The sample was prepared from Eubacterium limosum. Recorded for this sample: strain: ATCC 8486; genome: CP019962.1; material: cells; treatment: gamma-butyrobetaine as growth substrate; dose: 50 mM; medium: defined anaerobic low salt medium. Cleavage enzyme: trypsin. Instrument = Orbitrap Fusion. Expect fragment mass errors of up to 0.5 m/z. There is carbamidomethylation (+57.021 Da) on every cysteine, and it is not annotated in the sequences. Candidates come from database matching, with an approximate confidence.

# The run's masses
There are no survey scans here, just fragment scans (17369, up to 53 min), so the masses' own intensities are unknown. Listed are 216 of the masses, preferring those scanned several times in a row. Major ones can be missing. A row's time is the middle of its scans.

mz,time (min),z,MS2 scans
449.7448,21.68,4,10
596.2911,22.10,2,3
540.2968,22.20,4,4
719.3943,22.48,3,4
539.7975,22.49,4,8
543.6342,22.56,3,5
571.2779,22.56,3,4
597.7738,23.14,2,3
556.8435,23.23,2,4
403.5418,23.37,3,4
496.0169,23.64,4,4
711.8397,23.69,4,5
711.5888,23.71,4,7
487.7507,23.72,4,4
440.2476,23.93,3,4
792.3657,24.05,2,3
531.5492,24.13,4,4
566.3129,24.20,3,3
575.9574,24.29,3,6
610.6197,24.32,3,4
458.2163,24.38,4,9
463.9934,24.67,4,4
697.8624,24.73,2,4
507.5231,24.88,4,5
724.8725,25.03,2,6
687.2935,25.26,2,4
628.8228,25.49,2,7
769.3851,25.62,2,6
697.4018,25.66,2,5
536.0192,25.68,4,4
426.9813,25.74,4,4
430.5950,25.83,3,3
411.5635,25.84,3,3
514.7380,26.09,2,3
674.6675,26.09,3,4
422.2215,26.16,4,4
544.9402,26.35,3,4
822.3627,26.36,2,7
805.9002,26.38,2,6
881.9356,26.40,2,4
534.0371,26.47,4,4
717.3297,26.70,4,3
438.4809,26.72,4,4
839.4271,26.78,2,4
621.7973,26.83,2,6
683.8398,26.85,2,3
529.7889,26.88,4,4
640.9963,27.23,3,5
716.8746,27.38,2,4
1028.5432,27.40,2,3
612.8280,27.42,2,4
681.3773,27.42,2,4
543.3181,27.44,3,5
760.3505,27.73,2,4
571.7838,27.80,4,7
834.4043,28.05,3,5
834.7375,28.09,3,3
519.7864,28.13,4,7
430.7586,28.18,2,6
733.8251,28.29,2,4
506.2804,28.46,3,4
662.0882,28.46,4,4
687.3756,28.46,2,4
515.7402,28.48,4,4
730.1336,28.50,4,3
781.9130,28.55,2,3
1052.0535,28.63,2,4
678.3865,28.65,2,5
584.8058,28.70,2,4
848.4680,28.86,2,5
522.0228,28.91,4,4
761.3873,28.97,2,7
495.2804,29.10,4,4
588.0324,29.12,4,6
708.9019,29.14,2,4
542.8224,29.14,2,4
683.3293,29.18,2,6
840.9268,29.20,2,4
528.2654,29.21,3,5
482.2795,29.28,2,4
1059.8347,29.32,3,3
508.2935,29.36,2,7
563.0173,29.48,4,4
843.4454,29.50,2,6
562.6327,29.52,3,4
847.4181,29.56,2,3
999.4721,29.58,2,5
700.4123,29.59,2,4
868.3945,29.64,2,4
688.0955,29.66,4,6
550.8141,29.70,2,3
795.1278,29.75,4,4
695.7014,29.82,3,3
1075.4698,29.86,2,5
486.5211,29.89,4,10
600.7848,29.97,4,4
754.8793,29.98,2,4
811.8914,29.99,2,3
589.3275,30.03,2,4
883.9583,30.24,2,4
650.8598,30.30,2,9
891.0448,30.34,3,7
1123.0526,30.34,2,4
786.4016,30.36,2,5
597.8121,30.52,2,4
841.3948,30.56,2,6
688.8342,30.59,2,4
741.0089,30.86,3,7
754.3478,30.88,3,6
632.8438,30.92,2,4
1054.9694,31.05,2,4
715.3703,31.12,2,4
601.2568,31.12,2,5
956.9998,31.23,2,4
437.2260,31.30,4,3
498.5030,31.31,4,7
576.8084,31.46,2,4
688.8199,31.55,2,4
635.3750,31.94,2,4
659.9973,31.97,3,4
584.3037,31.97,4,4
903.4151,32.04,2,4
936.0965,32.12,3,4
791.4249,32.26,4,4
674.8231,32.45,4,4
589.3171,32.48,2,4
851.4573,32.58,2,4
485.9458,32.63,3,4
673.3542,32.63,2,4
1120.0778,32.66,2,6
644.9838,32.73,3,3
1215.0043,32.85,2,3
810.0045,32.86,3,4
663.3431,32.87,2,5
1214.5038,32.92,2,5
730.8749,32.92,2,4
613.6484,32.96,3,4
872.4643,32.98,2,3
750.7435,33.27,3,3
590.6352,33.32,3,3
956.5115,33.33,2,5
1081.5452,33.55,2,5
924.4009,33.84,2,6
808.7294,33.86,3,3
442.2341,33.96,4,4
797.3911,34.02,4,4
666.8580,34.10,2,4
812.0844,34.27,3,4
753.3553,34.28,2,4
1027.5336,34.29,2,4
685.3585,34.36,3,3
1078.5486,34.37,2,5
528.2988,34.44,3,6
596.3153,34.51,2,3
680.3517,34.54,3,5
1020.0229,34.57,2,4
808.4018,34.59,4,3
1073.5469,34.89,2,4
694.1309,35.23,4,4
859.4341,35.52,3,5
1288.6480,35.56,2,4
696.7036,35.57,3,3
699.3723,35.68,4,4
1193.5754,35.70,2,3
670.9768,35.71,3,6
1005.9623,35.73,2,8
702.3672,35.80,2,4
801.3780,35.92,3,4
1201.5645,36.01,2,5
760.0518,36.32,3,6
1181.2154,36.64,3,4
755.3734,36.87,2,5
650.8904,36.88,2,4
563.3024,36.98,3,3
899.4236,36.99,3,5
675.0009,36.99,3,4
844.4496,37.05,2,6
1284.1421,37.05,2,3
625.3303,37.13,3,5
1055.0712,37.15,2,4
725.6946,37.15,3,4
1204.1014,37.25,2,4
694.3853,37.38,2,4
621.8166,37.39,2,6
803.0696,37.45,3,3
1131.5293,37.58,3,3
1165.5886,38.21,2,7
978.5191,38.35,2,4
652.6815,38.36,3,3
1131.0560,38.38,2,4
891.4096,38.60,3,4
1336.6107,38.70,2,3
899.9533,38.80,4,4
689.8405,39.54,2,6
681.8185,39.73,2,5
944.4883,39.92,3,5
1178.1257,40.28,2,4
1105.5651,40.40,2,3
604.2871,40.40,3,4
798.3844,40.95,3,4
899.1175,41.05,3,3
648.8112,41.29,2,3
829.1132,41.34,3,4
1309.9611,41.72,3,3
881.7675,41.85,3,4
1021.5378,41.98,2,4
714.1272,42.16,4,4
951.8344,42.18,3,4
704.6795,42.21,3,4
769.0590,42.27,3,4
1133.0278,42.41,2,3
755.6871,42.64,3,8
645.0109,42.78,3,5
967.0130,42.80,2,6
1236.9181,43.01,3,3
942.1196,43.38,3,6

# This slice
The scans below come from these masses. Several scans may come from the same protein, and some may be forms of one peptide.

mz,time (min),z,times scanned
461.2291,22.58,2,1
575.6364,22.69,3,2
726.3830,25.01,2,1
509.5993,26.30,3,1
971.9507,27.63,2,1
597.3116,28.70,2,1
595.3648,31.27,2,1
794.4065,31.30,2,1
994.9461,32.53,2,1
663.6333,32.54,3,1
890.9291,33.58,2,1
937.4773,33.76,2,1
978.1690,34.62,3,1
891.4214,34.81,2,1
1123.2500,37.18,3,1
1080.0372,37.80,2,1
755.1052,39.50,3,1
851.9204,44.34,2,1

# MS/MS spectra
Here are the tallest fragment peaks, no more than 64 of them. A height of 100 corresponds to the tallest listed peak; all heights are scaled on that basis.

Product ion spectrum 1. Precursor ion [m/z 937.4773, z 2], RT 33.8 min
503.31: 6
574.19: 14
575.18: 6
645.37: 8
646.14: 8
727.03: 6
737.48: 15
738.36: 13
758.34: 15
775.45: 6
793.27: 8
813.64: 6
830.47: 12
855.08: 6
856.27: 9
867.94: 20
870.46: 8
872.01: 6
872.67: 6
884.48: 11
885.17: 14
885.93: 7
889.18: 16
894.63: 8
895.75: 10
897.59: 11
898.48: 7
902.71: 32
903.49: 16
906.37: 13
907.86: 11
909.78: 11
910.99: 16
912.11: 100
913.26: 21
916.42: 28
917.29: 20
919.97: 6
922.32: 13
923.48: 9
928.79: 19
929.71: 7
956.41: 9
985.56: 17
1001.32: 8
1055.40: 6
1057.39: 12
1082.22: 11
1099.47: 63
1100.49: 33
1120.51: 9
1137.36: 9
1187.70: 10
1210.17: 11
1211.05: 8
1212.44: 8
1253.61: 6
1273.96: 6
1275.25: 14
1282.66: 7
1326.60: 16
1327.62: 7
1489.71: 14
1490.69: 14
Peak annotations:
  503.31 y(4)
  574.19 y(5) +A
  737.48 y(6) +Y
  884.48 y(7) +F
  985.56 y(8) +T
  1099.47 y(9) +N
  1212.44 y(10) +I
  1326.60 y(11) +N
  1489.71 y(12) +Y
  830.47 y(14)++ +GI
  775.45 b(7)
  1137.36 b(10) +NTF
  872.01 y(15)-H2O++
  645.37 b(6)-NH3
  758.34 b(7)-NH3
  1120.51 b(10)-NH3
  1282.66 b(11)-H2O
  575.18 y(5) isotope
  1100.49 y(9) isotope
  1327.62 y(11) isotope
  1490.69 y(12) isotope
Sequences that fit:
* LTGIYNINTFYAQAER (99%)

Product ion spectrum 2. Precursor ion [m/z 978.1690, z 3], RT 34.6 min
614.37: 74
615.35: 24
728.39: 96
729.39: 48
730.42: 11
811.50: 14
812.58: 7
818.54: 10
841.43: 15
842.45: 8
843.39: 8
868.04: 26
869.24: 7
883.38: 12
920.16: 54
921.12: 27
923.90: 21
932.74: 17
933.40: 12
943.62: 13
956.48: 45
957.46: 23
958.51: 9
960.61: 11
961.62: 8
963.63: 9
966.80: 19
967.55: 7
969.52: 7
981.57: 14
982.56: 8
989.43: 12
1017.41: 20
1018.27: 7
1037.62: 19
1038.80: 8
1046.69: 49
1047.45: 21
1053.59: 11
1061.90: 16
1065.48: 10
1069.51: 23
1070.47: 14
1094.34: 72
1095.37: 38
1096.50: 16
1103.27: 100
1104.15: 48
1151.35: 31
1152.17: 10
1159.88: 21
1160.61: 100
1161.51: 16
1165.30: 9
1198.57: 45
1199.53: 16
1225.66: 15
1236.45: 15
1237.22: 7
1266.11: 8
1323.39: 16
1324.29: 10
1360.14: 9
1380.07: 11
Peak annotations:
  614.37 y(5)
  728.39 y(6) +N
  841.43 y(7) +I
  956.48 y(8) +D
  1069.51 y(9) +I
  1198.57 y(10) +E
  920.16 y(16)++
  811.50 b(8)
  981.57 b(10) +AV
  818.54 b(16)++
  868.04 b(17)++ +V
  932.74 b(18)++ +E
  1046.69 b(20)++ +ID
  1103.27 b(21)++ +I
  1266.11 b(24)++ +NPN
  1323.39 b(25)++ +D
  1037.62 b(20)-H2O++
  615.35 y(5) isotope
  729.39 y(6) isotope
  812.58 b(8) isotope
  842.45 y(7) isotope
  957.46 y(8) isotope
  982.56 b(10) isotope
  1070.47 y(9) isotope
  1199.53 y(10) isotope
Sequences that fit:
* IHTSTATVAVLPEAEDVEIDINPNDLR (99%)

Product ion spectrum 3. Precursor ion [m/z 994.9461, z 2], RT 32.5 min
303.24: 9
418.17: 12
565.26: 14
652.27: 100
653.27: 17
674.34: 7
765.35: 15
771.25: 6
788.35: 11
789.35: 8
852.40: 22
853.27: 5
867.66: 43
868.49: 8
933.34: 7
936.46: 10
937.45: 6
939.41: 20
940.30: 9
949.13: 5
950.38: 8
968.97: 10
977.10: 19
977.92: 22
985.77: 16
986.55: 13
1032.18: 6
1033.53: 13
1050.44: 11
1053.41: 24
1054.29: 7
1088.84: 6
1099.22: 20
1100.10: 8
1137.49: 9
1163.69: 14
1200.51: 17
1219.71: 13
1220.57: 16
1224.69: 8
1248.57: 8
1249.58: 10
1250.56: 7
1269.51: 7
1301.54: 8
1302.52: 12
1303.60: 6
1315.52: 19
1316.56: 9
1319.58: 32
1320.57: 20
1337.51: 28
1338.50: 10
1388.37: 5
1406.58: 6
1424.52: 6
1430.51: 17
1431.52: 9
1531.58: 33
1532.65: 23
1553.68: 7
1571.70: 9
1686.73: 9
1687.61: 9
Peak annotations:
  303.24 y(2) +QR
  418.17 y(3) +D
  565.26 y(4) +F
  652.27 y(5) +S
  765.35 y(6) +I
  852.40 y(7) +S
  939.41 y(8) +S
  1053.41 y(9) +N
  1200.51 y(10) +F
  1315.52 y(11) +D
  1430.51 y(12) +D
  1531.58 y(13) +T
  674.34 b(7)
  936.46 b(9) +DF
  1050.44 b(10) +N
  1137.49 b(11) +S
  1337.51 b(13) +SI
  1424.52 b(14) +S
  1571.70 b(15) +F
  1686.73 b(16) +D
  771.25 b(8)-H2O
  1319.58 b(13)-H2O
  1406.58 b(14)-H2O
  1553.68 b(15)-H2O
  985.77 parent-H2O++
  653.27 y(5) isotope
  853.27 y(7) isotope
  937.45 b(9) isotope
  940.30 y(8) isotope
  1054.29 y(9) isotope
  1316.56 y(11) isotope
  1320.57 b(13)-H2O isotope
  1338.50 b(13) isotope
  1431.52 y(12) isotope
  1532.65 y(13) isotope
  1687.61 b(16) isotope
Sequences that fit:
* GTDALTDDFNSSISFDQR (99%)

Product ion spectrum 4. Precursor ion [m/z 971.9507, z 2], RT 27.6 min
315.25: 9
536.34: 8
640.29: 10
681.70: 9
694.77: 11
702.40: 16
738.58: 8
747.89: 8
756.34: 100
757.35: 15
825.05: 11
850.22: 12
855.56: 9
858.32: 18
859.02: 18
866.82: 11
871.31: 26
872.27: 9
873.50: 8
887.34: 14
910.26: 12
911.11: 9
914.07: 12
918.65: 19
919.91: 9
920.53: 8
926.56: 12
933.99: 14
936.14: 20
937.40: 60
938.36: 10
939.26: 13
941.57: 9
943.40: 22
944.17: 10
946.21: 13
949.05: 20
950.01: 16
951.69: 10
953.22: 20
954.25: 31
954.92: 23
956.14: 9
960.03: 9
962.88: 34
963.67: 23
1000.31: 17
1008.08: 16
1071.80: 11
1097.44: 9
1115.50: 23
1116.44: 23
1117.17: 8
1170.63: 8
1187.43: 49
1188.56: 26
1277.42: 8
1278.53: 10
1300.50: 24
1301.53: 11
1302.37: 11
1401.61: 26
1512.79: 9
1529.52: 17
Peak annotations: no ion series assigned
Sequences that fit: unassigned

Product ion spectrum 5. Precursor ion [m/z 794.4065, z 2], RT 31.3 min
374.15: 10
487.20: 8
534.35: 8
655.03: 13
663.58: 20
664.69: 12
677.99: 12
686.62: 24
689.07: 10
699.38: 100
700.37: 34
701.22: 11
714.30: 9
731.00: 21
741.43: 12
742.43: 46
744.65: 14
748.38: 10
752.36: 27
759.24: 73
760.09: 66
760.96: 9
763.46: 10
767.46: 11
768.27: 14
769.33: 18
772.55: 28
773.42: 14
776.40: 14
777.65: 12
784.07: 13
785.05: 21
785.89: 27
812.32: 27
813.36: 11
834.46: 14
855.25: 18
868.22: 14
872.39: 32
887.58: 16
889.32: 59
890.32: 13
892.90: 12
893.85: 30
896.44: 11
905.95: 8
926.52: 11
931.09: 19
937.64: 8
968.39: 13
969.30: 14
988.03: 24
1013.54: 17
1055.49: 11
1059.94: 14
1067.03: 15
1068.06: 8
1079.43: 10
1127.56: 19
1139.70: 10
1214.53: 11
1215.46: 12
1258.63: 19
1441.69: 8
Peak annotations:
  374.15 y(4)
  487.20 y(5) +I
  699.38 y(7) +PD
  812.32 y(8) +I
  926.52 y(9) +N
  1013.54 y(10) +S
  1127.56 y(11) +N
  1258.63 y(12) +M
  686.62 y(13)++ +I
  776.40 b(7)
  889.32 b(8) +I
  1214.53 b(11) +PDI
  1441.69 b(14) +GGI
  759.24 b(7)-NH3
  872.39 b(8)-NH3
  968.39 b(9)-H2O
  700.37 y(7) isotope
  813.36 y(8) isotope
  890.32 b(8) isotope
Sequences that fit:
* SEIMNSNIPDIGGIK (99%)

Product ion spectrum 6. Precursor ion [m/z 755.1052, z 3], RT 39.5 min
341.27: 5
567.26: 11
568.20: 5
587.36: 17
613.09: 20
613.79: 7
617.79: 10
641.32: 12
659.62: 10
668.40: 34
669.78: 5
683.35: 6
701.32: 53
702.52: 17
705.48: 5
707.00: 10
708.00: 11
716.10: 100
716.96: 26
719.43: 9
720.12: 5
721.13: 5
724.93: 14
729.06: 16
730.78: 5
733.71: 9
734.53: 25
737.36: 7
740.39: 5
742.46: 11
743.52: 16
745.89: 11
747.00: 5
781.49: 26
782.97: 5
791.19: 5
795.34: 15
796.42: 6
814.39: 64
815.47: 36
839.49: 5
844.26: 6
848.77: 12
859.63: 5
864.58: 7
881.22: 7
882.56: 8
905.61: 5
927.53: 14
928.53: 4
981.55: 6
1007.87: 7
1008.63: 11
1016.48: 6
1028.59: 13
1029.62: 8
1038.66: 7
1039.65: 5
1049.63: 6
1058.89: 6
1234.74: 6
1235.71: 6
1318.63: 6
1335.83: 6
Peak annotations: no ion series assigned
Sequences that fit: none found

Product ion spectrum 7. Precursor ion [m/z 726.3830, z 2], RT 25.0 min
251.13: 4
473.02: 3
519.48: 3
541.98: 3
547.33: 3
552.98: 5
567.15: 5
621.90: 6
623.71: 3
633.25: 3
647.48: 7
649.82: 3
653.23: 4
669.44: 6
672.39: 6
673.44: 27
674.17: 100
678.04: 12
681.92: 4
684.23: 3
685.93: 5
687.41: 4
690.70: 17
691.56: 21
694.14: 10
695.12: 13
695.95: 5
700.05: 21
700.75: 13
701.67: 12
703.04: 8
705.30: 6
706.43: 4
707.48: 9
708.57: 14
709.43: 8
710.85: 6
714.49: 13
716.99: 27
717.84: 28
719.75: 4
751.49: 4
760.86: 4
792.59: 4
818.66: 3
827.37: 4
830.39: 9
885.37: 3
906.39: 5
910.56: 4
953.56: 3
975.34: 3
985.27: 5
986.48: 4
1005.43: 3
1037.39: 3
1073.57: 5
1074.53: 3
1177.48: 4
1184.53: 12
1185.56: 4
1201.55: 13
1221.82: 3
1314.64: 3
Peak annotations:
  830.39 y(8)
  1201.55 y(12)
  1314.64 y(13) +L
  251.13 b(2) +HL
  1184.53 y(12)-NH3
  1185.56 y(12)-NH3 isotope
Sequences that fit:
* HLQGADLVVTGEGR (99%)

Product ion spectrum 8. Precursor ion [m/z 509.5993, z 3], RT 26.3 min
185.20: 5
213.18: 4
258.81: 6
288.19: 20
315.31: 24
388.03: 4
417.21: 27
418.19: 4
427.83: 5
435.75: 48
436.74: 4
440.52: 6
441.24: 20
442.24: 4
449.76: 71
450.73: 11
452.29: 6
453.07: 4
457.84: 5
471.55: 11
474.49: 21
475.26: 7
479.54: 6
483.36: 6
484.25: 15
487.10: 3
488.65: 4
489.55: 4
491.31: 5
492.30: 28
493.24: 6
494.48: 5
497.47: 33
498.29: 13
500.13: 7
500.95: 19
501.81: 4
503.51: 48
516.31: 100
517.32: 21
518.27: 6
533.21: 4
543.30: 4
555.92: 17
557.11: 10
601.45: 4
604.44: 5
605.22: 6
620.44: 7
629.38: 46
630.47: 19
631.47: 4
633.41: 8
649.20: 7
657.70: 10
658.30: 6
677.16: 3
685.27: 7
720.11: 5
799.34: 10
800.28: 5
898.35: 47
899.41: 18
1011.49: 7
Peak annotations:
  288.19 y(2) +IR
  417.21 y(3) +E
  516.31 y(4) +V
  629.38 y(5) +I
  315.31 y(5)++
  543.30 y(9)++
  657.70 y(11)++ +ND
  471.55 y(12)+++ +P
  213.18 b(2) +DP
  685.27 b(6)
  799.34 b(7) +N
  898.35 b(8) +V
  449.76 b(8)++
  1011.49 b(9) +I
  555.92 b(10)++ +V
  620.44 b(11)++ +E
  497.47 b(9)-H2O++
  503.51 parent-H2O+++
  418.19 y(3) isotope
  517.32 y(4) isotope
  630.47 y(5) isotope
  800.28 b(7) isotope
  899.41 b(8) isotope
Sequences that fit:
* DPNDDKNVIVEIR (99%)

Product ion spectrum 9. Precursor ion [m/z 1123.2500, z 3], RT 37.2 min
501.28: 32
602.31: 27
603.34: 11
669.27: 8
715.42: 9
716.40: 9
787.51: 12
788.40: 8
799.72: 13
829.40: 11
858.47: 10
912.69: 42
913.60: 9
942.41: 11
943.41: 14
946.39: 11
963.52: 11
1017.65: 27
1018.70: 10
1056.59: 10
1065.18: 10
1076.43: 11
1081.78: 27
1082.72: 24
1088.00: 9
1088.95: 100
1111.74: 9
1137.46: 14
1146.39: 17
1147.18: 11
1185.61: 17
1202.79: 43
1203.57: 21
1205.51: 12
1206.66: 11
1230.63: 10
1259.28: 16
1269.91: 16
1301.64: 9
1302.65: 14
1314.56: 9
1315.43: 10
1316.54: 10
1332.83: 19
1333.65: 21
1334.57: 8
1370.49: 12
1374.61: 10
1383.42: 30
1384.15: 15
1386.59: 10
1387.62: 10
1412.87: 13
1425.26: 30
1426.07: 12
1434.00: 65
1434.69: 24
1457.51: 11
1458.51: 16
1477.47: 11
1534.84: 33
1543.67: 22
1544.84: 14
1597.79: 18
Peak annotations: no ion series assigned
Sequences that fit: no confident match

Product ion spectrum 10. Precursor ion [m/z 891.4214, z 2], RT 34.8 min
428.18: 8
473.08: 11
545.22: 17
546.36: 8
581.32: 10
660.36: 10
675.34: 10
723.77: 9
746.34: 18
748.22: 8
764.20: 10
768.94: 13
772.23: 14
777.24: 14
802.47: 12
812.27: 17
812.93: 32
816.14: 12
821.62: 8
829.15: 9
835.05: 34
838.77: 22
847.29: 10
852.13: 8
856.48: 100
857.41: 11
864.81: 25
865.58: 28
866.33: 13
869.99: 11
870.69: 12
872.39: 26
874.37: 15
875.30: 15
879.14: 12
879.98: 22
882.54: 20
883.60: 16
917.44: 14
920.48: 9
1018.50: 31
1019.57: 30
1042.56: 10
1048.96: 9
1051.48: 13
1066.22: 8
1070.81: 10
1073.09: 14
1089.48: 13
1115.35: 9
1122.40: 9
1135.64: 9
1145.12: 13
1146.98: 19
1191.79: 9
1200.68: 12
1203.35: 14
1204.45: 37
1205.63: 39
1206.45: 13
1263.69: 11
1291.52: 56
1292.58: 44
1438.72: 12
Peak annotations:
  545.22 y(4)
  660.36 y(5) +D
  802.47 y(7) +AA
  917.44 y(8) +D
  1018.50 y(9) +T
  1089.48 y(10) +A
  1204.45 y(11) +N[Deamidated]
  1291.52 y(12) +S
  1438.72 y(13) +F
  748.22 y(14)++ +G
  812.27 y(16)++ +AG
  764.20 b(9)
  1051.48 b(12) +TDA
  1122.40 b(13) +A
  473.08 b(6)-H2O
  746.34 b(9)-H2O
  847.29 b(10)-H2O
  882.54 parent-H2O++
  546.36 y(4) isotope
  1292.58 y(12) isotope
Sequences that fit:
* SAAGGFSN[Deamidated]ATDAADWLVK (98%)

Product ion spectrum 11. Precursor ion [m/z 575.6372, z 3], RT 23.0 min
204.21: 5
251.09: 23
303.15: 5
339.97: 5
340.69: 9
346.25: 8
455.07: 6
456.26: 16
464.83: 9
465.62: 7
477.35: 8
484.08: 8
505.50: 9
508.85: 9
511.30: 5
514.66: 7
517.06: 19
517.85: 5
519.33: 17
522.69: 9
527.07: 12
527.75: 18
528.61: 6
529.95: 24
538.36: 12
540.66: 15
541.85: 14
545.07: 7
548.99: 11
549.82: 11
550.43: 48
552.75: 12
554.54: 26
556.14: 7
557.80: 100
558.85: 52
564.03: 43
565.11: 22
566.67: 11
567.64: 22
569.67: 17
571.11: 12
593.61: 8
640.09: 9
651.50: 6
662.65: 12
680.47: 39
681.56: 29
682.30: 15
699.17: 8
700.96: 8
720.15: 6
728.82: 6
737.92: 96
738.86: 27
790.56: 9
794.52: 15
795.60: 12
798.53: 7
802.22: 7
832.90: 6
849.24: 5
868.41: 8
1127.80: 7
Peak annotations:
  680.47 y(6)
  340.69 y(6)++
  477.35 y(9)++ +SSV
  564.03 y(11)++ +SS
  737.92 y(14)++ +IYA
  794.52 y(15)++ +L
  251.09 b(2) +HL
  346.25 b(3)-H2O
  464.83 b(9)-H2O++
  527.07 b(15)+++ or b(4)
  569.67 parent-H2O+++
Sequences that fit:
* HLIYASSSSVYGANKK (99%)

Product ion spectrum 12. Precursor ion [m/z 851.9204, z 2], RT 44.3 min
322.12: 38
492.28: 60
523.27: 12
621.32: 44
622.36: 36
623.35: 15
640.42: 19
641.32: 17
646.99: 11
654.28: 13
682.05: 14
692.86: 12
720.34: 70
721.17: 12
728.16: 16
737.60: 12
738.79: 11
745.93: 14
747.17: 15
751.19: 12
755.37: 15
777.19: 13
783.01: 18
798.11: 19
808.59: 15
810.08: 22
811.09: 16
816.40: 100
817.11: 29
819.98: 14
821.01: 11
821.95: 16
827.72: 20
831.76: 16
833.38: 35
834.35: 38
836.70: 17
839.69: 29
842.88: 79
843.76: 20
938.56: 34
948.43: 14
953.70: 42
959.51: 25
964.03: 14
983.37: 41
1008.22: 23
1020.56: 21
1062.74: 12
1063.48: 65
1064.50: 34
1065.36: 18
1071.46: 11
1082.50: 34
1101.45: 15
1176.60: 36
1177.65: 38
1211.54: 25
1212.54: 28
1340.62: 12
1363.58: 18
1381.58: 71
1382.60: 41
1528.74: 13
Peak annotations:
  322.12 y(2) +FR
  492.28 y(4) +GI
  621.32 y(5) +E
  720.34 y(6) +V
  833.38 y(7) +I
  948.43 y(8) +D
  1063.48 y(9) +D
  1176.60 y(10) +I
  755.37 b(6)
  983.37 b(8) +DI
  1082.50 b(9) +V
  1211.54 b(10) +E
  1381.58 b(12) +GI
  1528.74 b(13) +F
  816.40 y(7)-NH3
  1363.58 b(12)-H2O
  842.88 parent-H2O++
  721.17 y(6) isotope
  1064.50 y(9) isotope
  1382.60 b(12) isotope
Sequences that fit:
* DFTYIDDIVEGIFR (99%)

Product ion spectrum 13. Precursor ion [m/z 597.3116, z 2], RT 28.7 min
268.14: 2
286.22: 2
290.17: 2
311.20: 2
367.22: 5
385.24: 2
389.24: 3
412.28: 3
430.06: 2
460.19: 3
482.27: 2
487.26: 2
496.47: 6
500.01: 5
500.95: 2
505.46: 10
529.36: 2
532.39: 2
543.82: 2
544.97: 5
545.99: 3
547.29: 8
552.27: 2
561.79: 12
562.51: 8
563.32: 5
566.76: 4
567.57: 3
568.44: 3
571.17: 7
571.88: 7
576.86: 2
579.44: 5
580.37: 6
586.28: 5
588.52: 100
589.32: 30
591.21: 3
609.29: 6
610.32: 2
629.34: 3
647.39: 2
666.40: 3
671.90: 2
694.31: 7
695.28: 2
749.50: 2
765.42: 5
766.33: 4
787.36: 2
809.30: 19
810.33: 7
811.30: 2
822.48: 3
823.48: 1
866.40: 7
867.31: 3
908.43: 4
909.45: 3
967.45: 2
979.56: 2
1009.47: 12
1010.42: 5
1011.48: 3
Peak annotations:
  290.17 y(2) +DR
  389.24 y(3) +V
  460.19 y(4) +A
  547.29 y(5) +S
  694.31 y(6) +F
  809.30 y(7) +D
  908.43 y(8) +V
  1009.47 y(9) +T
  505.46 y(9)++
  286.22 b(3) +IAT
  385.24 b(4) +V
  268.14 b(3)-H2O
  367.22 b(4)-H2O
  482.27 b(5)-H2O
  629.34 b(6)-H2O
  787.36 b(8)-H2O
  588.52 parent-H2O++
  695.28 y(6) isotope
  810.33 y(7) isotope
  909.45 y(8) isotope
  1010.42 y(9) isotope
Sequences that fit:
* IATVDFSAVDR (99%)

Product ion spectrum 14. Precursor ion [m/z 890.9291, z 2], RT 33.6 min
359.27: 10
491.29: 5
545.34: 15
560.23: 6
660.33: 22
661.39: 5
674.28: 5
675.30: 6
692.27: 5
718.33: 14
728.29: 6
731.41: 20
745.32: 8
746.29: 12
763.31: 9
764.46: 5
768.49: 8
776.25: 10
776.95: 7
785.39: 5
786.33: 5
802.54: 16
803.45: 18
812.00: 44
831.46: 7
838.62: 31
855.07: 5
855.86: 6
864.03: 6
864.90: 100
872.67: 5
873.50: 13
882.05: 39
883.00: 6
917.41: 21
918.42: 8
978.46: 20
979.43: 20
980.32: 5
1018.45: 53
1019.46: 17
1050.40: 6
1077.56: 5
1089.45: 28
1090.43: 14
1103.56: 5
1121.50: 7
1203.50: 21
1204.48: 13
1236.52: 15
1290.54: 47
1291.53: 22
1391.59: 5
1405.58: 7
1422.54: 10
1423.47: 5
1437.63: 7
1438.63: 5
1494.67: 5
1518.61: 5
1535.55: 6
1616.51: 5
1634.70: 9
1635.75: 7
Relative to scan 10, the neutral mass is about 0.98 Da lighter. Recurring here: scan 10's y(4), y(5), y(7), y(8), y(9), y(10) and y(16)++.
Peak annotations:
  359.27 y(3) +LVK
  545.34 y(4) +W
  660.33 y(5) +D
  731.41 y(6) +A
  802.54 y(7) +A
  917.41 y(8) +D
  1018.45 y(9) +T
  1089.45 y(10) +A
  1203.50 y(11) +N
  1290.54 y(12) +S
  1437.63 y(13) +F
  1494.67 y(14) +G
  776.25 y(15)++ +G
  812.00 y(16)++ +A
  491.29 b(6)
  692.27 b(8) +SN
  763.31 b(9) +A
  979.43 b(11) +TD
  1050.40 b(12) +A
  1121.50 b(13) +A
  1236.52 b(14) +D
  1422.54 b(15) +W
  1535.55 b(16) +L
  1634.70 b(17) +V
  785.39 y(7)-NH3
  838.62 y(17)-H2O++
  560.23 b(7)-H2O
  674.28 b(8)-H2O
  675.30 b(8)-NH3
  745.32 b(9)-H2O
  746.29 b(9)-NH3
  1103.56 b(13)-H2O
  1405.58 b(15)-NH3
  1518.61 b(16)-NH3
  882.05 parent-H2O++
  661.39 y(5) isotope
  764.46 b(9) isotope
  918.42 y(8) isotope
  980.32 b(11) isotope
  1019.46 y(9) isotope
  1090.43 y(10) isotope
  1204.48 y(11) isotope
  1291.53 y(12) isotope
  1423.47 b(15) isotope
  1438.63 y(13) isotope
  1635.75 b(17) isotope
Sequences that fit:
* SAAGGFSNATDAADWLVK (99%)

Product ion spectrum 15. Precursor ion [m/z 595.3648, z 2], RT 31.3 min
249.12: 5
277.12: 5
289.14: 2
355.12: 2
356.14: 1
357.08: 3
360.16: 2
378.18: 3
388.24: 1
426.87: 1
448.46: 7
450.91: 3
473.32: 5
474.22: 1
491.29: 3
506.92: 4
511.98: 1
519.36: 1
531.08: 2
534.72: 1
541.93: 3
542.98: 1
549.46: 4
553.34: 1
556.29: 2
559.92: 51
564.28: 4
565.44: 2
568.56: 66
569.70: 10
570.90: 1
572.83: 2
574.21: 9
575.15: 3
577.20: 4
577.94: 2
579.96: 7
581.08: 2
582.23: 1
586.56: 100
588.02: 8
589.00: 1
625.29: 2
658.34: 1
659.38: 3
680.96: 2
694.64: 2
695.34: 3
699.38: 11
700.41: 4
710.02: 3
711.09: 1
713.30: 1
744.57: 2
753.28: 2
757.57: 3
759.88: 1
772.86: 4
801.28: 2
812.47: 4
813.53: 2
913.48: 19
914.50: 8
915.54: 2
Peak annotations:
  699.38 y(6)
  812.47 y(7) +L
  913.48 y(8) +T
  277.12 b(2) +IY
  378.18 b(3) +T
  491.29 b(4) +L
  360.16 b(3)-H2O
  473.32 b(4)-H2O
  574.21 b(5)-H2O
  249.12 a(2)
  564.28 a(5)
  586.56 parent-H2O++
  474.22 b(4)-H2O isotope
  575.15 b(5)-H2O isotope
  700.41 y(6) isotope
  813.53 y(7) isotope
  914.50 y(8) isotope
Sequences that fit:
* IYTLTPLIQK (99%)

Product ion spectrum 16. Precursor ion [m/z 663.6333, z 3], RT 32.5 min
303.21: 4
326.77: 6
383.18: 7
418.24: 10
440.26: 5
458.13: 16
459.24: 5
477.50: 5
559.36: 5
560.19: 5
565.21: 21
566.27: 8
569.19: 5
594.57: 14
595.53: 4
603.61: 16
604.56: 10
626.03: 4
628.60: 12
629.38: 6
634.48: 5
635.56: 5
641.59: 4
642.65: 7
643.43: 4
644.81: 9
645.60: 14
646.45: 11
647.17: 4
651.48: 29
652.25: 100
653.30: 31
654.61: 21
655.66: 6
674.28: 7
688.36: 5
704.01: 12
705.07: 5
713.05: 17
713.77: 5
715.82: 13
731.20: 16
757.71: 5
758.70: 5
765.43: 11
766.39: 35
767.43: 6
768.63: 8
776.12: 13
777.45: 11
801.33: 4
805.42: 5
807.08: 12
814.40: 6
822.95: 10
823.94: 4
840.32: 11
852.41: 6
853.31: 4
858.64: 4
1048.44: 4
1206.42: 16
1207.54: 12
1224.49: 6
The same neutral mass as scan 3, in a different charge state and at about the same time. Shared peaks include that scan's b(7), y(2), y(3), y(4), y(5), y(6) and y(7).
Peak annotations:
  303.21 y(2) +QR
  418.24 y(3) +D
  565.21 y(4) +F
  652.25 y(5) +S
  326.77 y(5)++
  765.43 y(6) +I
  383.18 y(6)++
  852.41 y(7) +S
  715.82 y(12)++
  766.39 y(13)++ +T
  822.95 y(14)++ +L
  458.13 b(5)
  559.36 b(6) +T
  674.28 b(7) +D
  569.19 b(11)++
  1224.49 b(12) +S
  713.05 b(14)++ +IS
  440.26 b(5)-H2O
  560.19 b(11)-H2O++
  1206.42 b(12)-H2O
  603.61 b(12)-H2O++
  704.01 b(14)-H2O++
  777.45 b(15)-H2O++
  459.24 b(5) isotope
  566.27 y(4) isotope
  653.30 y(5) isotope
  853.31 y(7) isotope
  1207.54 b(12)-H2O isotope
Sequences that fit:
* GTDALTDDFNSSISFDQR (99%)

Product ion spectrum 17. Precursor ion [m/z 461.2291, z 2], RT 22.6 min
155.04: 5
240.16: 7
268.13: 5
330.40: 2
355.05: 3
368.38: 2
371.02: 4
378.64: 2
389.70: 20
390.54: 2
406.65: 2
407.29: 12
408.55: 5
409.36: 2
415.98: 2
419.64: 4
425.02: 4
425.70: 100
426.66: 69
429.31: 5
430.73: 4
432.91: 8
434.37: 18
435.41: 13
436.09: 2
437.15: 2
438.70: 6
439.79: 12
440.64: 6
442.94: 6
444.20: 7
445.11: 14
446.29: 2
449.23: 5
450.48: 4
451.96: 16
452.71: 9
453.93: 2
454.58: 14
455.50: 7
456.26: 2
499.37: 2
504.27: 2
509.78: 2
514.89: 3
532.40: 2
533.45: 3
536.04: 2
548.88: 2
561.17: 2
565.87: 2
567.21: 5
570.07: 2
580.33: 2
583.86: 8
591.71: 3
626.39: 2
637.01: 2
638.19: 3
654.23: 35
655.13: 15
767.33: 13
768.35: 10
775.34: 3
Peak annotations:
  407.29 y(3) +PYK
  567.21 y(4) +C
  654.23 y(5) +S
  767.33 y(6) +I
  432.91 y(7)++ +P
  155.04 b(2) +GP
  268.13 b(3) +I
  355.05 b(4) +S
  775.34 b(7) +CPY
  240.16 a(3)
  451.96 parent-H2O++
  655.13 y(5) isotope
Sequences that fit:
* GPISCPYK (99%)

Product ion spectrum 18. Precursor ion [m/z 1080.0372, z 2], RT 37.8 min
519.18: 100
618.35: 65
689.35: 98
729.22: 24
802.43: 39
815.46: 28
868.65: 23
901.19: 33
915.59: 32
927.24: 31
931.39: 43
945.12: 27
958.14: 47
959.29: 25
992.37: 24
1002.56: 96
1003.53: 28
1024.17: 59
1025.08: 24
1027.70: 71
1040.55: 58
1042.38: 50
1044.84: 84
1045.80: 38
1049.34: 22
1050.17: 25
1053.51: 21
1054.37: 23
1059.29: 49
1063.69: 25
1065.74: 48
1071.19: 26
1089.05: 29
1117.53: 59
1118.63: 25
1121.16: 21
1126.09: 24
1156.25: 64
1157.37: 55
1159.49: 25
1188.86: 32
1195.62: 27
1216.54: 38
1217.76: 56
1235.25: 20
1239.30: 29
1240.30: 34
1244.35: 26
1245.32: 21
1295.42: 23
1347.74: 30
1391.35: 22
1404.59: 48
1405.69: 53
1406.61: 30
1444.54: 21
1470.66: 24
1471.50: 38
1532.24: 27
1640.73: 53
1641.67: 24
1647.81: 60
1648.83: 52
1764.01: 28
Peak annotations:
  519.18 y(5)
  618.35 y(6) +V
  689.35 y(7) +A
  802.43 y(8) +L
  915.59 y(9) +L
  1002.56 y(10) +S
  1117.53 y(11) +D
  1216.54 y(12) +V
  1347.74 y(13) +M
  1404.59 y(14) +G
  1647.81 y(17) +GGE
  1042.38 b(11)
  1244.35 b(13) +DS
  1470.66 b(15) +LL
  1640.73 b(17) +AV
  815.46 y(17)-H2O++
  1071.19 parent-H2O++
  1003.53 y(10) isotope
  1118.63 y(11) isotope
  1245.32 b(13) isotope
  1405.69 y(14) isotope
  1641.67 b(17) isotope
  1648.83 y(17) isotope
Sequences that fit:
* LPVSDGGEGMVDSLLAVTGGER (99%)

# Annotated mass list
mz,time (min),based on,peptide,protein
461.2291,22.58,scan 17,GPISCPYK,CRISPR-associated endoribonuclease Cas6 (A0AAC9QSH4)
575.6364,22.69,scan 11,HLIYASSSSVYGANKK,NAD-dependent epimerase (A0AAC9W4L0)
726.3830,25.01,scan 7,HLQGADLVVTGEGR,Glycerate kinase (A0AAC9QXK1)
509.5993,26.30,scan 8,DPNDDKNVIVEIR,prfA
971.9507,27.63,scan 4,unlabelled,-
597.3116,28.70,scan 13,IATVDFSAVDR,Glycerate kinase (A0AAC9QXK1)
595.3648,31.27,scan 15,IYTLTPLIQK,CRISPR-associated endoribonuclease Cas6 (A0AAC9QSH4)
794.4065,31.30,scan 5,SEIMNSNIPDIGGIK,prfA
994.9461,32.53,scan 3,GTDALTDDFNSSISFDQR,argH
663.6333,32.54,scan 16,GTDALTDDFNSSISFDQR,argH
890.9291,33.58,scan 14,SAAGGFSNATDAADWLVK,argH
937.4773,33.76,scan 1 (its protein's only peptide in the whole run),LTGIYNINTFYAQAER,GGDEF domain-containing protein (A0AAC9W3K1) (rests on one peptide)
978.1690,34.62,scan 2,IHTSTATVAVLPEAEDVEIDINPNDLR,prfA
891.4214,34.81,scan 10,SAAGGFSN[Deamidated]ATDAADWLVK,argH
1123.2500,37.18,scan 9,unlabelled,-
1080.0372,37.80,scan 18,LPVSDGGEGMVDSLLAVTGGER,Glycerate kinase (A0AAC9QXK1)
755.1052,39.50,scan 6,unlabelled,-
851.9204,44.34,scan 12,DFTYIDDIVEGIFR,NAD-dependent epimerase (A0AAC9W4L0)

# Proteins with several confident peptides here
- Scans 2, 5 and 8: 3 peptides of Peptide chain release factor 1 (prfA, A0AAC9QTY3). These scans cover residues 104-116, 146-160 and 196-222 of its 357 residues.
- Scans 3, 10, 14 and 16: 2 peptides of Argininosuccinate lyase (argH, A0ABT5UMU2). These scans cover residues 12-29 and 359-376 of its 459 residues.
- Scans 7, 13 and 18: 3 peptides of Glycerate kinase (B2M23_19700, A0AAC9QXK1). These scans cover residues 39-60, 170-180 and 280-293 of its 376 residues.
- Scans 11 and 12: 2 peptides of NAD-dependent epimerase (B2M23_18685, A0AAC9W4L0). These scans cover residues 130-145 and 226-239 of its 333 residues.
- Scans 15 and 17: 2 peptides of CRISPR-associated endoribonuclease Cas6 (B2M23_03880, A0AAC9QSH4). These scans cover residues 116-125 and 176-183 of its 230 residues.